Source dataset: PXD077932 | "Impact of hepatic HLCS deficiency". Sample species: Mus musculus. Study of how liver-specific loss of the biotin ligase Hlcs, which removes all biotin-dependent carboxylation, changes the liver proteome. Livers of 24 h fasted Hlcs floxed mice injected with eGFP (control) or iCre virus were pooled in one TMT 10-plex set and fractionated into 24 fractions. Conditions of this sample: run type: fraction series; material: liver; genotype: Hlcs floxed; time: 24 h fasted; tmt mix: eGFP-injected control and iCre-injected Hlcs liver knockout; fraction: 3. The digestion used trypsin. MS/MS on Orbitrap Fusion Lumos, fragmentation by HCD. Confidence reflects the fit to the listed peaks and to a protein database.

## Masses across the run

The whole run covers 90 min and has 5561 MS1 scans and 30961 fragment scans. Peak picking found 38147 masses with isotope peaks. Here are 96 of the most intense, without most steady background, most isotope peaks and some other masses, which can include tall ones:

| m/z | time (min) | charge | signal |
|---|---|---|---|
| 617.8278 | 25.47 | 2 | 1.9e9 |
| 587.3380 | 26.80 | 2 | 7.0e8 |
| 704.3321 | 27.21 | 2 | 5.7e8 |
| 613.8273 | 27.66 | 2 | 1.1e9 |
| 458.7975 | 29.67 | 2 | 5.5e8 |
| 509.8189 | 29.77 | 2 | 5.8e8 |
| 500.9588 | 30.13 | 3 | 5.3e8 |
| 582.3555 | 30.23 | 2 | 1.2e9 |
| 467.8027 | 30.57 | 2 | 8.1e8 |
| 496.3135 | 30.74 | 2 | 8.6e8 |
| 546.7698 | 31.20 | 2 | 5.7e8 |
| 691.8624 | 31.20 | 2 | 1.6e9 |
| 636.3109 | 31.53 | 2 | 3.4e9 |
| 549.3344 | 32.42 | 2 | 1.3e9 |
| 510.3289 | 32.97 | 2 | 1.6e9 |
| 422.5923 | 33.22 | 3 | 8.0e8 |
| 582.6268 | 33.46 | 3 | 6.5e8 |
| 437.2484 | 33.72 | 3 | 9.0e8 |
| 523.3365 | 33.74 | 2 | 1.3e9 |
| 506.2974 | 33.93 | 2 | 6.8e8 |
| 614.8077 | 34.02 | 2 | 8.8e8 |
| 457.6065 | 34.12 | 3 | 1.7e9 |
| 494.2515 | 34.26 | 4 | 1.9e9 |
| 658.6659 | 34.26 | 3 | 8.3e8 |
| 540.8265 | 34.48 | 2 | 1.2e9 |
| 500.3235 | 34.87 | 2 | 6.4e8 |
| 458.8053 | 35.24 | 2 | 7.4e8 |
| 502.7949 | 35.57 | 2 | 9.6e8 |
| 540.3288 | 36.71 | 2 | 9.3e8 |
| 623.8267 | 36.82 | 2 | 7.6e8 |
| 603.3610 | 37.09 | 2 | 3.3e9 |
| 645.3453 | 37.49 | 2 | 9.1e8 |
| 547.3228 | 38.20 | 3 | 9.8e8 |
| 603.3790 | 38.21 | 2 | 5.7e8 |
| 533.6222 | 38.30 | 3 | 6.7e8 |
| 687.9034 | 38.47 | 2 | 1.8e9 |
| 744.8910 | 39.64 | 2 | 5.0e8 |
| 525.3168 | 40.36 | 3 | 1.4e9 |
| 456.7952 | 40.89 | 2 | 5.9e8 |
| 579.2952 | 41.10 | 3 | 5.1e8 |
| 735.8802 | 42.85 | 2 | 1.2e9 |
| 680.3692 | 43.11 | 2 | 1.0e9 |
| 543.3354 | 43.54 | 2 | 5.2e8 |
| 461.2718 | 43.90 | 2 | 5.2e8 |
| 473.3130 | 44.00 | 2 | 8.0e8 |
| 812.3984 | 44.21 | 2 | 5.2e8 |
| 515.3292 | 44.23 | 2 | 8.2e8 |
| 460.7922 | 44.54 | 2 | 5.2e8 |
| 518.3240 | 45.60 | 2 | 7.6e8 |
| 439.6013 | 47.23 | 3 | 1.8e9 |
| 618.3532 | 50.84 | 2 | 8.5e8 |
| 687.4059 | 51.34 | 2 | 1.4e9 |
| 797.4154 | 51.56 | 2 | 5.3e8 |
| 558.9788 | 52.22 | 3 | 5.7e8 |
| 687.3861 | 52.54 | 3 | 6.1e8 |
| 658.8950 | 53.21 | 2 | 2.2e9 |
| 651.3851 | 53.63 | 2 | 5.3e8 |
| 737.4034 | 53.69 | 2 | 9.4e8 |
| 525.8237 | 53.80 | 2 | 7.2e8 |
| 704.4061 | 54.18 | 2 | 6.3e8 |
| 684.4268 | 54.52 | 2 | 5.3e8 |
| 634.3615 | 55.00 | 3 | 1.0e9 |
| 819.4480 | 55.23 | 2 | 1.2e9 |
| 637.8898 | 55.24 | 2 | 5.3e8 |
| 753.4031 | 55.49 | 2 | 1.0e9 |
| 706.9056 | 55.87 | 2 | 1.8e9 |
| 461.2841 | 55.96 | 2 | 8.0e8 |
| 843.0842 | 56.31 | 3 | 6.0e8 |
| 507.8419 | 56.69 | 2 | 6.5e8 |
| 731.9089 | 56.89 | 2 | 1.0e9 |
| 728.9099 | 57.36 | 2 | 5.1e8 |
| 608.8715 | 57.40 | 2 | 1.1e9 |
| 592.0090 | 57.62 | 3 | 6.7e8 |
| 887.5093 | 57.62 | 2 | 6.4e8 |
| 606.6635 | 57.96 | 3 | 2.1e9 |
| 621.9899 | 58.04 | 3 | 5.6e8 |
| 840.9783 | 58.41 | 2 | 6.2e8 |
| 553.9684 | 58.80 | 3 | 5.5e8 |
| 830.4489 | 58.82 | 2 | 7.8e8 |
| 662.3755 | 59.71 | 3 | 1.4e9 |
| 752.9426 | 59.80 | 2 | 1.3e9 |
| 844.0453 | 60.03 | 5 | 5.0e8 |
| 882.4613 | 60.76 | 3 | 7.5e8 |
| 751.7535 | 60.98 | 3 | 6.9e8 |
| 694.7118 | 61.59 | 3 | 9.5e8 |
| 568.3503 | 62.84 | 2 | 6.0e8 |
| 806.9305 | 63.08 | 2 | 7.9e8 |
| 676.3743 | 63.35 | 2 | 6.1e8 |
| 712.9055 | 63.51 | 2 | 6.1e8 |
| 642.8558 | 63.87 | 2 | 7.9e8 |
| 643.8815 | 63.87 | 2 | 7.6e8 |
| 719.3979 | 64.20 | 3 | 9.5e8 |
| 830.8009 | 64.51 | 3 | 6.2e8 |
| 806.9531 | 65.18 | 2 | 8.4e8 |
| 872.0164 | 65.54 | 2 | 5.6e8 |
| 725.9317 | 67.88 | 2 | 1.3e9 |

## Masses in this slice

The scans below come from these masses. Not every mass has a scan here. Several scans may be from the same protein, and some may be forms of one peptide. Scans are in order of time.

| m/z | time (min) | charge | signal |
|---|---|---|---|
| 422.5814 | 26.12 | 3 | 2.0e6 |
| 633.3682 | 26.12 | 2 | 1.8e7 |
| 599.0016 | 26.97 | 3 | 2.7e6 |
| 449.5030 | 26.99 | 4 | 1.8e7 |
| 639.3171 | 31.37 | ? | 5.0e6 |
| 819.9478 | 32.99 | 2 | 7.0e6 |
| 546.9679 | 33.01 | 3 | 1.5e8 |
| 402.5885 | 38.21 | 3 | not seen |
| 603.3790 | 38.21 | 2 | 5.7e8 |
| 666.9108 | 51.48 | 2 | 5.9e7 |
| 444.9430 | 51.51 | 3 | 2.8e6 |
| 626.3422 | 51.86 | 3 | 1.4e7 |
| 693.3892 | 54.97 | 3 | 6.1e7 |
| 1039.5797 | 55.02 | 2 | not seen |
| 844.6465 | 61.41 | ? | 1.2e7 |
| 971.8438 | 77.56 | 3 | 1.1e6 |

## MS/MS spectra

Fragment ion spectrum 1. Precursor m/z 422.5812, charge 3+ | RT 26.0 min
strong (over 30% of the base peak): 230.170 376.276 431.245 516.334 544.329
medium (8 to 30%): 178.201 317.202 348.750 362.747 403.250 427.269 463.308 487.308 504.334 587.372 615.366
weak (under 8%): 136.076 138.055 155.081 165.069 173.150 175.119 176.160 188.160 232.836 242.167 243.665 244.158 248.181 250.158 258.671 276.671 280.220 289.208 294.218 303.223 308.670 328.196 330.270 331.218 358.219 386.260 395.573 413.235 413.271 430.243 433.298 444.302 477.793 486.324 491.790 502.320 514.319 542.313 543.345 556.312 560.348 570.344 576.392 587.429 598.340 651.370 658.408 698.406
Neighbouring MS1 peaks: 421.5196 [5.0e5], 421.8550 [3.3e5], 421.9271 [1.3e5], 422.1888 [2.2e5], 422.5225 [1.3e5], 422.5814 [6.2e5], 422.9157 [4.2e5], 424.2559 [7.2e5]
Ions assigned: {"cleaved tag": 230.170, "y2-NH3++": 244.158, "a1": 289.208, "b1": 317.202, "y1": 376.276, "a2": 403.250, "b2-H2O": 413.235, "b2": 431.245, "y2-H2O": 486.324, "y2-NH3": 487.308, "y2": 504.334, "a3": 516.334, "b3": 544.329, "a4": 587.372, "b4-NH3": 598.340, "b4": 615.366, "y3": 651.370, "y4-CH4SO": 658.408, "b5-CH4SO": 698.406}
Leading candidate: [TMT6plex]-SNIAM[Oxidation]QK[TMT6plex] (99%)
Source protein: Glycine N-acyltransferase (Glyat, Q91XE0)

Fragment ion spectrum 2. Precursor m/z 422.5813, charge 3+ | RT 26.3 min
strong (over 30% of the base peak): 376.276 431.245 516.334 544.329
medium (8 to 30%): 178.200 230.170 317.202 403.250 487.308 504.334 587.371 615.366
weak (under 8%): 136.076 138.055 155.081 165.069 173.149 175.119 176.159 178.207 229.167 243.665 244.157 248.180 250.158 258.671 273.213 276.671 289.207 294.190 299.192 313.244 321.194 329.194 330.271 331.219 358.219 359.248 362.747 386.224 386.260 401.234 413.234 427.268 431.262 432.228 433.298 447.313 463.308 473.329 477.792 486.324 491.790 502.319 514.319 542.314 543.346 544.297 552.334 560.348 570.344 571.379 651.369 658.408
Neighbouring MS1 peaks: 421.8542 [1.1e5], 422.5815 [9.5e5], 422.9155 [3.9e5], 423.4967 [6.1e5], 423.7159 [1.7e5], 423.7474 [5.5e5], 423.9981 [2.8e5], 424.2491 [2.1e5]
The same precursor as scan 1 and at about the same time. The peaks in common include that scan's b1, b2, b3, b4, y1, y2 and y3.
Ions assigned: {"cleaved tag": 230.170, "y2-NH3++": 244.157, "a1": 289.207, "b1": 317.202, "y1-NH3": 359.248, "y1": 376.276, "a2": 403.250, "b2-H2O": 413.234, "b2": 431.245, "y2-H2O": 486.324, "y2-NH3": 487.308, "y2": 504.334, "a3": 516.334, "b3": 544.329, "a4": 587.371, "b4": 615.366, "y3": 651.369, "y4-CH4SO": 658.408}
Leading candidate: [TMT6plex]-SNIAM[Oxidation]QK[TMT6plex] (99%)
Source protein: Glycine N-acyltransferase (Glyat, Q91XE0)

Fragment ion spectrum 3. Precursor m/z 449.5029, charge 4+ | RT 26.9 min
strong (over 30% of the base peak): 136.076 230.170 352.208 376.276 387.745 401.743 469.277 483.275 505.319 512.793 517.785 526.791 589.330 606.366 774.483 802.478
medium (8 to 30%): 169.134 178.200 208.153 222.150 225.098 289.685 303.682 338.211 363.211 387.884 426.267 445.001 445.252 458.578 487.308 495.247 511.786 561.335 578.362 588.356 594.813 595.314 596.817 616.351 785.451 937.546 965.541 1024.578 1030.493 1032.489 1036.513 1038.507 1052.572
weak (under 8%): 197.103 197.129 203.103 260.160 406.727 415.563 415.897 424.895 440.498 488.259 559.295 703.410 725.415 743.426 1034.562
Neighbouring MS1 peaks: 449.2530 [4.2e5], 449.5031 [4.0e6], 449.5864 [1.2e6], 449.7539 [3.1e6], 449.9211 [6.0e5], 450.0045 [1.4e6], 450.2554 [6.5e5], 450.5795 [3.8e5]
Ions assigned: {"immonium Y": 136.076, "int. PV-CO": 169.134, "int. SH-CO": 197.103, "int. PV": 197.129, "b2++": 222.150, "int. SH": 225.098, "cleaved tag": 230.170, "b3++": 303.682, "b4++": 352.208, "y4-H2O++": 363.211, "y1": 376.276, "b5++": 401.743, "y5-H2O++": 406.727, "b2-NH3": 426.267, "parent-H2O++++": 445.001, "parent-NH3++++": 445.252, "b6++": 483.275, "y2-H2O": 487.308, "y6-H2O++": 488.259, "y2": 505.319, "b7-H2O++": 517.785, "b7++": 526.791, "a3": 578.362, "y3-H2O": 588.356, "b3-NH3": 589.330, "b8++": 595.314, "b4": 703.410, "y4-H2O": 725.415, "y4": 743.426, "a5": 774.483, "b5-NH3": 785.451, "b5": 802.478, "a6": 937.546, "b6": 965.541, "a7": 1024.578, "b7-H2O": 1034.562, "b7": 1052.572}
Leading candidate: [TMT6plex]-RGYPVYSHTEK[TMT6plex] (99%)
Source protein: Glycine N-acyltransferase (Glyat, Q91XE0)

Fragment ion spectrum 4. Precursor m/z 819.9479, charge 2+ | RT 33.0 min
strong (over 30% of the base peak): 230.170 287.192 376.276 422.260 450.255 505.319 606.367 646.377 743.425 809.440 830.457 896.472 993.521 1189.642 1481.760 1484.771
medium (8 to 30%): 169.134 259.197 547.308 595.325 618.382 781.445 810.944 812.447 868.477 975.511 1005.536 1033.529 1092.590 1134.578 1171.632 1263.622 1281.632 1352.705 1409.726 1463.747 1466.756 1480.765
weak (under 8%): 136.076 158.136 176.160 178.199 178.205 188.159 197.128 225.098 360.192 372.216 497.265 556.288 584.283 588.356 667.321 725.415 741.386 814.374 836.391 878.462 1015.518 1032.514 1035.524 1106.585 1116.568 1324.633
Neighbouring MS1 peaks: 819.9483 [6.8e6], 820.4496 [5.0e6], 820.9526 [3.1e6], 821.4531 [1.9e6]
Against scan 3, this peptide measures about 156.10 Da lighter. Recurring here: scan 3's y1, y2 and y4. Moved by the same mass: that scan's b4 to 547.308 (b3 here), b5 to 646.377 (b4 here), b6 to 809.440 (b5 here), b7 to 896.472 (b6 here).
Ions assigned: {"immonium Y": 136.076, "int. PV-CO": 169.134, "int. PV": 197.128, "int. SH": 225.098, "cleaved tag": 230.170, "a1": 259.197, "b1": 287.192, "int. YPV": 360.192, "y1": 376.276, "a2": 422.260, "b2": 450.255, "y6++": 497.265, "y2": 505.319, "b3": 547.308, "int. PVYSH": 584.283, "y3-H2O": 588.356, "y8++": 595.325, "y3": 606.367, "a4": 618.382, "b4": 646.377, "y4-H2O": 725.415, "y4": 743.425, "a5": 781.445, "b5": 809.440, "parent-H2O++": 810.944, "y5-H2O": 812.447, "y5": 830.457, "a6": 868.477, "b6-H2O": 878.462, "b6": 896.472, "y6-H2O": 975.511, "y6": 993.521, "a7": 1005.536, "b7-H2O": 1015.518, "b7": 1033.529, "y7": 1092.590, "a8": 1106.585, "b8-H2O": 1116.568, "b8": 1134.578, "y8-H2O": 1171.632, "y8": 1189.642, "b9": 1263.622, "y9": 1352.705}
Leading candidate: [TMT6plex]-GYPVYSHTEK[TMT6plex] (99%)
Source protein: Glycine N-acyltransferase (Glyat, Q91XE0)

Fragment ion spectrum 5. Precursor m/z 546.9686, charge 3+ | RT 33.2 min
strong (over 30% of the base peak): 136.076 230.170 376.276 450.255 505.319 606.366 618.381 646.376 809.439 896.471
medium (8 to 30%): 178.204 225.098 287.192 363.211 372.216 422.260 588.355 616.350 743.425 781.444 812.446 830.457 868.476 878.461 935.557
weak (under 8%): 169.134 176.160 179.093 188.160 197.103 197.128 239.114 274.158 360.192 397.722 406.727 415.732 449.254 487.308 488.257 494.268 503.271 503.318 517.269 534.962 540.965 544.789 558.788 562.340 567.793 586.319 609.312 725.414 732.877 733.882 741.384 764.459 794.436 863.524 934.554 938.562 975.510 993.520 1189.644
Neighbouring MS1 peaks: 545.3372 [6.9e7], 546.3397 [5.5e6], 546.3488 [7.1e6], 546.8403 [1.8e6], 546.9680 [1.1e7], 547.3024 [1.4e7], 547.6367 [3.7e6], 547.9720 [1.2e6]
Same neutral mass as scan 4, in a different charge state and at about the same time. The peaks in common include that scan's b6, y1, y2, y3, y4, y5, y6 and y8.
Ions assigned: {"immonium Y": 136.076, "int. PV-CO": 169.134, "int. SH-CO": 197.103, "int. PV": 197.128, "int. SH": 225.098, "cleaved tag": 230.170, "int. HT": 239.114, "b1": 287.192, "int. YPV": 360.192, "y4-H2O++": 363.211, "y4++": 372.216, "y1": 376.276, "y5-H2O++": 406.727, "y5++": 415.732, "a2": 422.260, "b2": 450.255, "y2-H2O": 487.308, "y6-H2O++": 488.257, "y2": 505.319, "b7++": 517.269, "parent-H2O+++": 540.965, "b8-H2O++": 558.788, "b8++": 567.793, "y8-H2O++": 586.319, "y3-H2O": 588.355, "y3": 606.366, "a4": 618.381, "b4": 646.376, "y4-H2O": 725.414, "y4": 743.425, "a5": 781.444, "b5": 809.439, "y5-H2O": 812.446, "y5": 830.457, "a6": 868.476, "b6-H2O": 878.461, "b6": 896.471, "y6-H2O": 975.510, "y6": 993.520, "y8": 1189.644}
Leading candidate: [TMT6plex]-GYPVYSHTEK[TMT6plex] (99%)
Source protein: Glycine N-acyltransferase (Glyat, Q91XE0)

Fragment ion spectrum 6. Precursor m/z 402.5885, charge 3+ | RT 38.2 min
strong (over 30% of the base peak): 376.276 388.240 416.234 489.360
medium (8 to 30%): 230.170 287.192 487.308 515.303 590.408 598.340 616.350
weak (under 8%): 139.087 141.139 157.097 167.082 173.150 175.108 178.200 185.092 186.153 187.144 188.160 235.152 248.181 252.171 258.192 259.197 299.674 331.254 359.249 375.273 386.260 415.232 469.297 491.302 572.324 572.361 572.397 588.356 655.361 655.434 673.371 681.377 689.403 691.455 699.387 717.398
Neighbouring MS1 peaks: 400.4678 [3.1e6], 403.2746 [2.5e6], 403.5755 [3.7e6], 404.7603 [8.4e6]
Ions assigned: {"cleaved tag": 230.170, "a1": 259.197, "b1": 287.192, "y1-NH3": 359.249, "y1": 376.276, "a2": 388.240, "b2": 416.234, "a3": 487.308, "y2": 489.360, "b3": 515.303, "y3-H2O": 572.397, "a4": 588.356, "y3": 590.408, "b4-H2O": 598.340, "b4": 616.350, "a5": 689.403, "y4": 691.455, "b5-H2O": 699.387, "b5": 717.398}
Leading candidate: [TMT6plex]-GEVTTLK[TMT6plex] (98%)
Source protein: Dihydropyrimidinase (Dpys, Q9EQF5)

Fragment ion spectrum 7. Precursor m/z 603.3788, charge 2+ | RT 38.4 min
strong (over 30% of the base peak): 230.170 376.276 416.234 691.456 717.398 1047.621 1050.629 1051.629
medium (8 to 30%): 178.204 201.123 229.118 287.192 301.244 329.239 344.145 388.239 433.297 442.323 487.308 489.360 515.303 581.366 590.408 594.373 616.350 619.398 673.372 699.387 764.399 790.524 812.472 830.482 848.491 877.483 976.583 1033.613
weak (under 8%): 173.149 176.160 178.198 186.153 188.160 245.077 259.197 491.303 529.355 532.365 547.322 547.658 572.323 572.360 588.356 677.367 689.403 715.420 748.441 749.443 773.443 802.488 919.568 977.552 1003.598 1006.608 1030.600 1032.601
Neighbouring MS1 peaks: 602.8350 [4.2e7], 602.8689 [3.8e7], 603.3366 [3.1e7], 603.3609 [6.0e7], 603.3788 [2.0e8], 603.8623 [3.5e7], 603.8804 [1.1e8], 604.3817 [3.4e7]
Same neutral mass as scan 6, at another charge and at about the same time. Shared peaks include that scan's b2, b3, b4, b5, y1, y2, y3 and y4.
Ions assigned: {"cleaved tag": 230.170, "a1": 259.197, "b1": 287.192, "y1": 376.276, "a2": 388.239, "b2": 416.234, "a3": 487.308, "y2": 489.360, "b3": 515.303, "a4": 588.356, "y3": 590.408, "parent-H2O++": 594.373, "b4": 616.350, "a5": 689.403, "y4": 691.456, "b5-H2O": 699.387, "b5": 717.398, "y5": 790.524, "a6": 802.488, "b6-H2O": 812.472, "b6": 830.482, "y6": 919.568}
Leading candidate: [TMT6plex]-GEVTTLK[TMT6plex] (99%)
Source protein: Dihydropyrimidinase (Dpys, Q9EQF5)
Looks chimeric with: [TMT6plex]-VLSGEDK[TMT6plex], charge 2, m/z 603.36; its peaks: b2 442.323, y2 491.303, b3 529.355, y4 677.367, b5 715.420, y5 764.399, y6 877.483

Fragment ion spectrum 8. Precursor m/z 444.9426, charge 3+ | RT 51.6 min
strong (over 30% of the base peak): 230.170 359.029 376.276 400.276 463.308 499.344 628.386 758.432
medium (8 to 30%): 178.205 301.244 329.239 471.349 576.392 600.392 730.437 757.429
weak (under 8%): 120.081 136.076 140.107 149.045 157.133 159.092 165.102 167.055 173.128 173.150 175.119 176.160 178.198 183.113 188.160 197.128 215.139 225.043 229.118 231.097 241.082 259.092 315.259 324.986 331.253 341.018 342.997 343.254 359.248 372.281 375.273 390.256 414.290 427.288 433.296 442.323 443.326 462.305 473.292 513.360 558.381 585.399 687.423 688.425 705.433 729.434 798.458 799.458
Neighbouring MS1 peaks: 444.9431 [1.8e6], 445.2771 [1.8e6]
Ions assigned: {"int. VE": 229.118, "cleaved tag": 230.170, "int. EE-CO": 231.097, "int. EE-H2O": 241.082, "int. EE": 259.092, "a1": 301.244, "b1": 329.239, "y1-NH3": 359.248, "a2": 372.281, "y1": 376.276, "b2": 400.276, "y2": 463.308, "a3": 471.349, "b3": 499.344, "y3-H2O": 558.381, "y3": 576.392, "a4": 600.392, "b4": 628.386, "y4-H2O": 687.423, "y4": 705.433, "a5": 729.434, "b5": 757.429}
Leading candidate: [TMT6plex]-VAVEELSK[TMT6plex] (99%)
Source protein: Ribosyldihydronicotinamide dehydrogenase [quinone] (Nqo2, Q9JI75)

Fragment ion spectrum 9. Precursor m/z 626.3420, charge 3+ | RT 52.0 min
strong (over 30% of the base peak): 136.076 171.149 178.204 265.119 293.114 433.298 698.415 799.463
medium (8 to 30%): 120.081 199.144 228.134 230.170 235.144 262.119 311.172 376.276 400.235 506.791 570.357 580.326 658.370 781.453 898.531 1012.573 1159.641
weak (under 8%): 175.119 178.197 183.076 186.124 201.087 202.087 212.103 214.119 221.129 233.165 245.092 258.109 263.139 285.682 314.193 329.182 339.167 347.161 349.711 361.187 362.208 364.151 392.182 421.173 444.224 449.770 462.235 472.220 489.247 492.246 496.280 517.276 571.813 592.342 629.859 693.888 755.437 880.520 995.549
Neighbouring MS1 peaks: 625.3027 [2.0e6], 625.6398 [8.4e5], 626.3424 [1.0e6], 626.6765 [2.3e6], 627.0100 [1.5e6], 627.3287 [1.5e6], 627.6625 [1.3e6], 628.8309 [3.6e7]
Ions assigned: {"immonium F": 120.081, "immonium Y": 136.076, "a2": 171.149, "int. EA-H2O": 183.076, "int. NV-CO": 186.124, "b2": 199.144, "int. EA": 201.087, "int. NV": 214.119, "int. AGV": 228.134, "cleaved tag": 230.170, "int. VY-CO": 235.144, "int. EAG": 258.109, "int. FN": 262.119, "int. VY": 263.139, "int. YE-CO": 265.119, "y3++": 285.682, "int. YE": 293.114, "y4++": 314.193, "int. VTAG": 329.182, "y5++": 349.711, "int. VFN": 361.187, "b3": 362.208, "int. YEA": 364.151, "y1": 376.276, "int. VYE": 392.182, "y6++": 400.235, "int. YEAG": 421.173, "y2": 433.298, "y7++": 449.770, "int. FNVT": 462.235, "y8++": 506.791, "y3": 570.357, "y9-NH3++": 571.813, "y9++": 580.326, "y10++": 629.859, "y11++": 658.370, "y12++": 693.888, "y5": 698.415, "y6-H2O": 781.453, "y6": 799.463, "y7-H2O": 880.520, "y7": 898.531, "y8-NH3": 995.549, "y8": 1012.573, "y9": 1159.641}
Leading candidate: VVYEAGVFNVTAGHGK[TMT6plex] (99%)
Source protein: Dihydropyrimidinase (Dpys, Q9EQF5)

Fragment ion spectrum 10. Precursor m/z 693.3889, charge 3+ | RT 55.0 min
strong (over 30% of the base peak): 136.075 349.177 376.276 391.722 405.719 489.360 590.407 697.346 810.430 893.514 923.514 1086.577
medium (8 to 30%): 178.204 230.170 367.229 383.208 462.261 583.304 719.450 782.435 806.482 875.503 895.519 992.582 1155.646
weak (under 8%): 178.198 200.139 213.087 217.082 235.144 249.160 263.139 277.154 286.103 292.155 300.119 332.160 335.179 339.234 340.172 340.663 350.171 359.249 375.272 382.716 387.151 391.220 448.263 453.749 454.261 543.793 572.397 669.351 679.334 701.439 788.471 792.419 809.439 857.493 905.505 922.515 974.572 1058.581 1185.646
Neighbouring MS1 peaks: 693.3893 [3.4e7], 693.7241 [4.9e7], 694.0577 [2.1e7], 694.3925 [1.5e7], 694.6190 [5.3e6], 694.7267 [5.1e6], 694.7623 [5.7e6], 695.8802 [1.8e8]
Ions assigned: {"immonium Y": 136.075, "int. SE": 217.082, "cleaved tag": 230.170, "int. YV-CO": 235.144, "int. LY-CO": 249.160, "int. YV": 263.139, "int. LY": 277.154, "b3++": 292.155, "int. YVS-H2O": 332.160, "a1": 339.234, "b4-H2O++": 340.172, "b4-NH3++": 340.663, "b4++": 349.177, "int. YVS": 350.171, "y1-NH3": 359.249, "b1": 367.229, "y1": 376.276, "b5++": 405.719, "b6-NH3++": 453.749, "b2": 454.261, "b6++": 462.261, "y2": 489.360, "b7++": 543.793, "y3-H2O": 572.397, "b3": 583.304, "y3": 590.407, "a4": 669.351, "b4-H2O": 679.334, "b4": 697.346, "y4-H2O": 701.439, "y4": 719.450, "a5": 782.435, "y5-H2O": 788.471, "b5-H2O": 792.419, "y5": 806.482, "b5": 810.430, "y6-H2O": 875.503, "y6": 893.514, "a6": 895.519, "b6-H2O": 905.505, "b6": 923.514, "y7-H2O": 974.572, "y7": 992.582, "a7": 1058.581, "b7": 1086.577, "y8": 1155.646, "b8": 1185.646}
Leading candidate: [TMT6plex]-HSENILYVSSETIK[TMT6plex] (99%)
Source protein: Glycine N-acyltransferase (Glyat, Q91XE0)

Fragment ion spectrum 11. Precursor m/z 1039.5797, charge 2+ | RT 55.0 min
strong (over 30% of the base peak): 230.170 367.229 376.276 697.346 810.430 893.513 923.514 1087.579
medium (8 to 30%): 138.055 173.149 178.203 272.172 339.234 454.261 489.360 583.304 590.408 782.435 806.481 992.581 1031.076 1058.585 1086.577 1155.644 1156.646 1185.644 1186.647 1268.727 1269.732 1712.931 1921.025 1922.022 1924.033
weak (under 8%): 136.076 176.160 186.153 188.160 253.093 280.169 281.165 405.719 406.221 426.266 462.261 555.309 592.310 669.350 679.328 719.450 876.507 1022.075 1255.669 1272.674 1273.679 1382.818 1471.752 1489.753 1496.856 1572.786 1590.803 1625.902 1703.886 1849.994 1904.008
The same neutral mass as scan 10, in a different charge state and at about the same time. Shared peaks include scan 10's y1, y2, y3, y4, y5, y6, y7 and y8.
Ions assigned: {"immonium Y": 136.076, "cleaved tag": 230.170, "a1": 339.234, "b1": 367.229, "y1": 376.276, "a2": 426.266, "b2": 454.261, "y2": 489.360, "a3": 555.309, "b3": 583.304, "y3": 590.408, "a4": 669.350, "b4": 697.346, "y4": 719.450, "a5": 782.435, "y5": 806.481, "b5": 810.430, "y6": 893.513, "b6": 923.514, "y7": 992.581, "parent-NH3++": 1031.076, "a7": 1058.585, "b7": 1086.577, "b7 isotope": 1087.579, "y8": 1155.644, "b8": 1185.644, "b8 isotope": 1186.647, "y9": 1268.727, "b9": 1272.674, "b9 isotope": 1273.679, "b12-NH3": 1572.786}
Leading candidate: [TMT6plex]-HSENILYVSSETIK[TMT6plex] (99%)
Source protein: Glycine N-acyltransferase (Glyat, Q91XE0)

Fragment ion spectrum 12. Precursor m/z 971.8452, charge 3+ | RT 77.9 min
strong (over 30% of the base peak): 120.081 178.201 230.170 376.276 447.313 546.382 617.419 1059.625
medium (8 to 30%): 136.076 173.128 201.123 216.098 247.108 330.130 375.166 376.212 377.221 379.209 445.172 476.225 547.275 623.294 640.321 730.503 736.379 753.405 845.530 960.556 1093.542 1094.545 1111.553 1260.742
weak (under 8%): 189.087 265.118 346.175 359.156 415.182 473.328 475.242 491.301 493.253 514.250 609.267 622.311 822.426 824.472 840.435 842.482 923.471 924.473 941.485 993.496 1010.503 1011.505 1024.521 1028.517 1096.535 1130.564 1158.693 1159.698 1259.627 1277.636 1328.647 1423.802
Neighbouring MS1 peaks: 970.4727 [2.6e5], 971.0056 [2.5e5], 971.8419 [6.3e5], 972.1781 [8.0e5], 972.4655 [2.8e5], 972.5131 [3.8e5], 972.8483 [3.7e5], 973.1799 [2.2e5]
Ions assigned: no assignments
Leading candidate: unidentified

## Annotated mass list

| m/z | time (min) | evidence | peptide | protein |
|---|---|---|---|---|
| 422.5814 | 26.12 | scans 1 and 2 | [TMT6plex]-SNIAM[Oxidation]QK[TMT6plex] | Glyat |
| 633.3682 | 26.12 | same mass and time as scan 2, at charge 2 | [TMT6plex]-SNIAM[Oxidation]QK[TMT6plex] | Glyat |
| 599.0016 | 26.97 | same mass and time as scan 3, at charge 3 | [TMT6plex]-RGYPVYSHTEK[TMT6plex] | Glyat |
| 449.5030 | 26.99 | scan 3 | [TMT6plex]-RGYPVYSHTEK[TMT6plex] | Glyat |
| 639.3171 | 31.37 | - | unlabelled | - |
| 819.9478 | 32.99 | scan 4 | [TMT6plex]-GYPVYSHTEK[TMT6plex] | Glyat |
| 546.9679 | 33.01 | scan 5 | [TMT6plex]-GYPVYSHTEK[TMT6plex] | Glyat |
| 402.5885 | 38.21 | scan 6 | [TMT6plex]-GEVTTLK[TMT6plex] | Dpys |
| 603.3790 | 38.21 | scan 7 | [TMT6plex]-GEVTTLK[TMT6plex] | Dpys |
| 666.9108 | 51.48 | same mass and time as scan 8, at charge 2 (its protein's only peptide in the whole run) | [TMT6plex]-VAVEELSK[TMT6plex] | Nqo2 (rests on one peptide) |
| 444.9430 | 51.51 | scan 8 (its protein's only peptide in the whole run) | [TMT6plex]-VAVEELSK[TMT6plex] | Nqo2 (rests on one peptide) |
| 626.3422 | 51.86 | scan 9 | VVYEAGVFNVTAGHGK[TMT6plex] | Dpys |
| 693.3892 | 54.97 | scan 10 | [TMT6plex]-HSENILYVSSETIK[TMT6plex] | Glyat |
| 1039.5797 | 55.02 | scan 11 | [TMT6plex]-HSENILYVSSETIK[TMT6plex] | Glyat |
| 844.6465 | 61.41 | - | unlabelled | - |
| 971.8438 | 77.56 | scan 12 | unlabelled | - |

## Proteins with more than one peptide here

- Scans 1, 2, 3, 4, 5, 10 and 11: 4 peptides of Glycine N-acyltransferase (Glyat, Q91XE0). These scans cover residues 128-141 and 257-274 of its 296 residues.
- Scans 6, 7 and 9: 2 peptides of Dihydropyrimidinase (Dpys, Q9EQF5). These scans cover residues 446-461 and 495-501 of its 519 residues.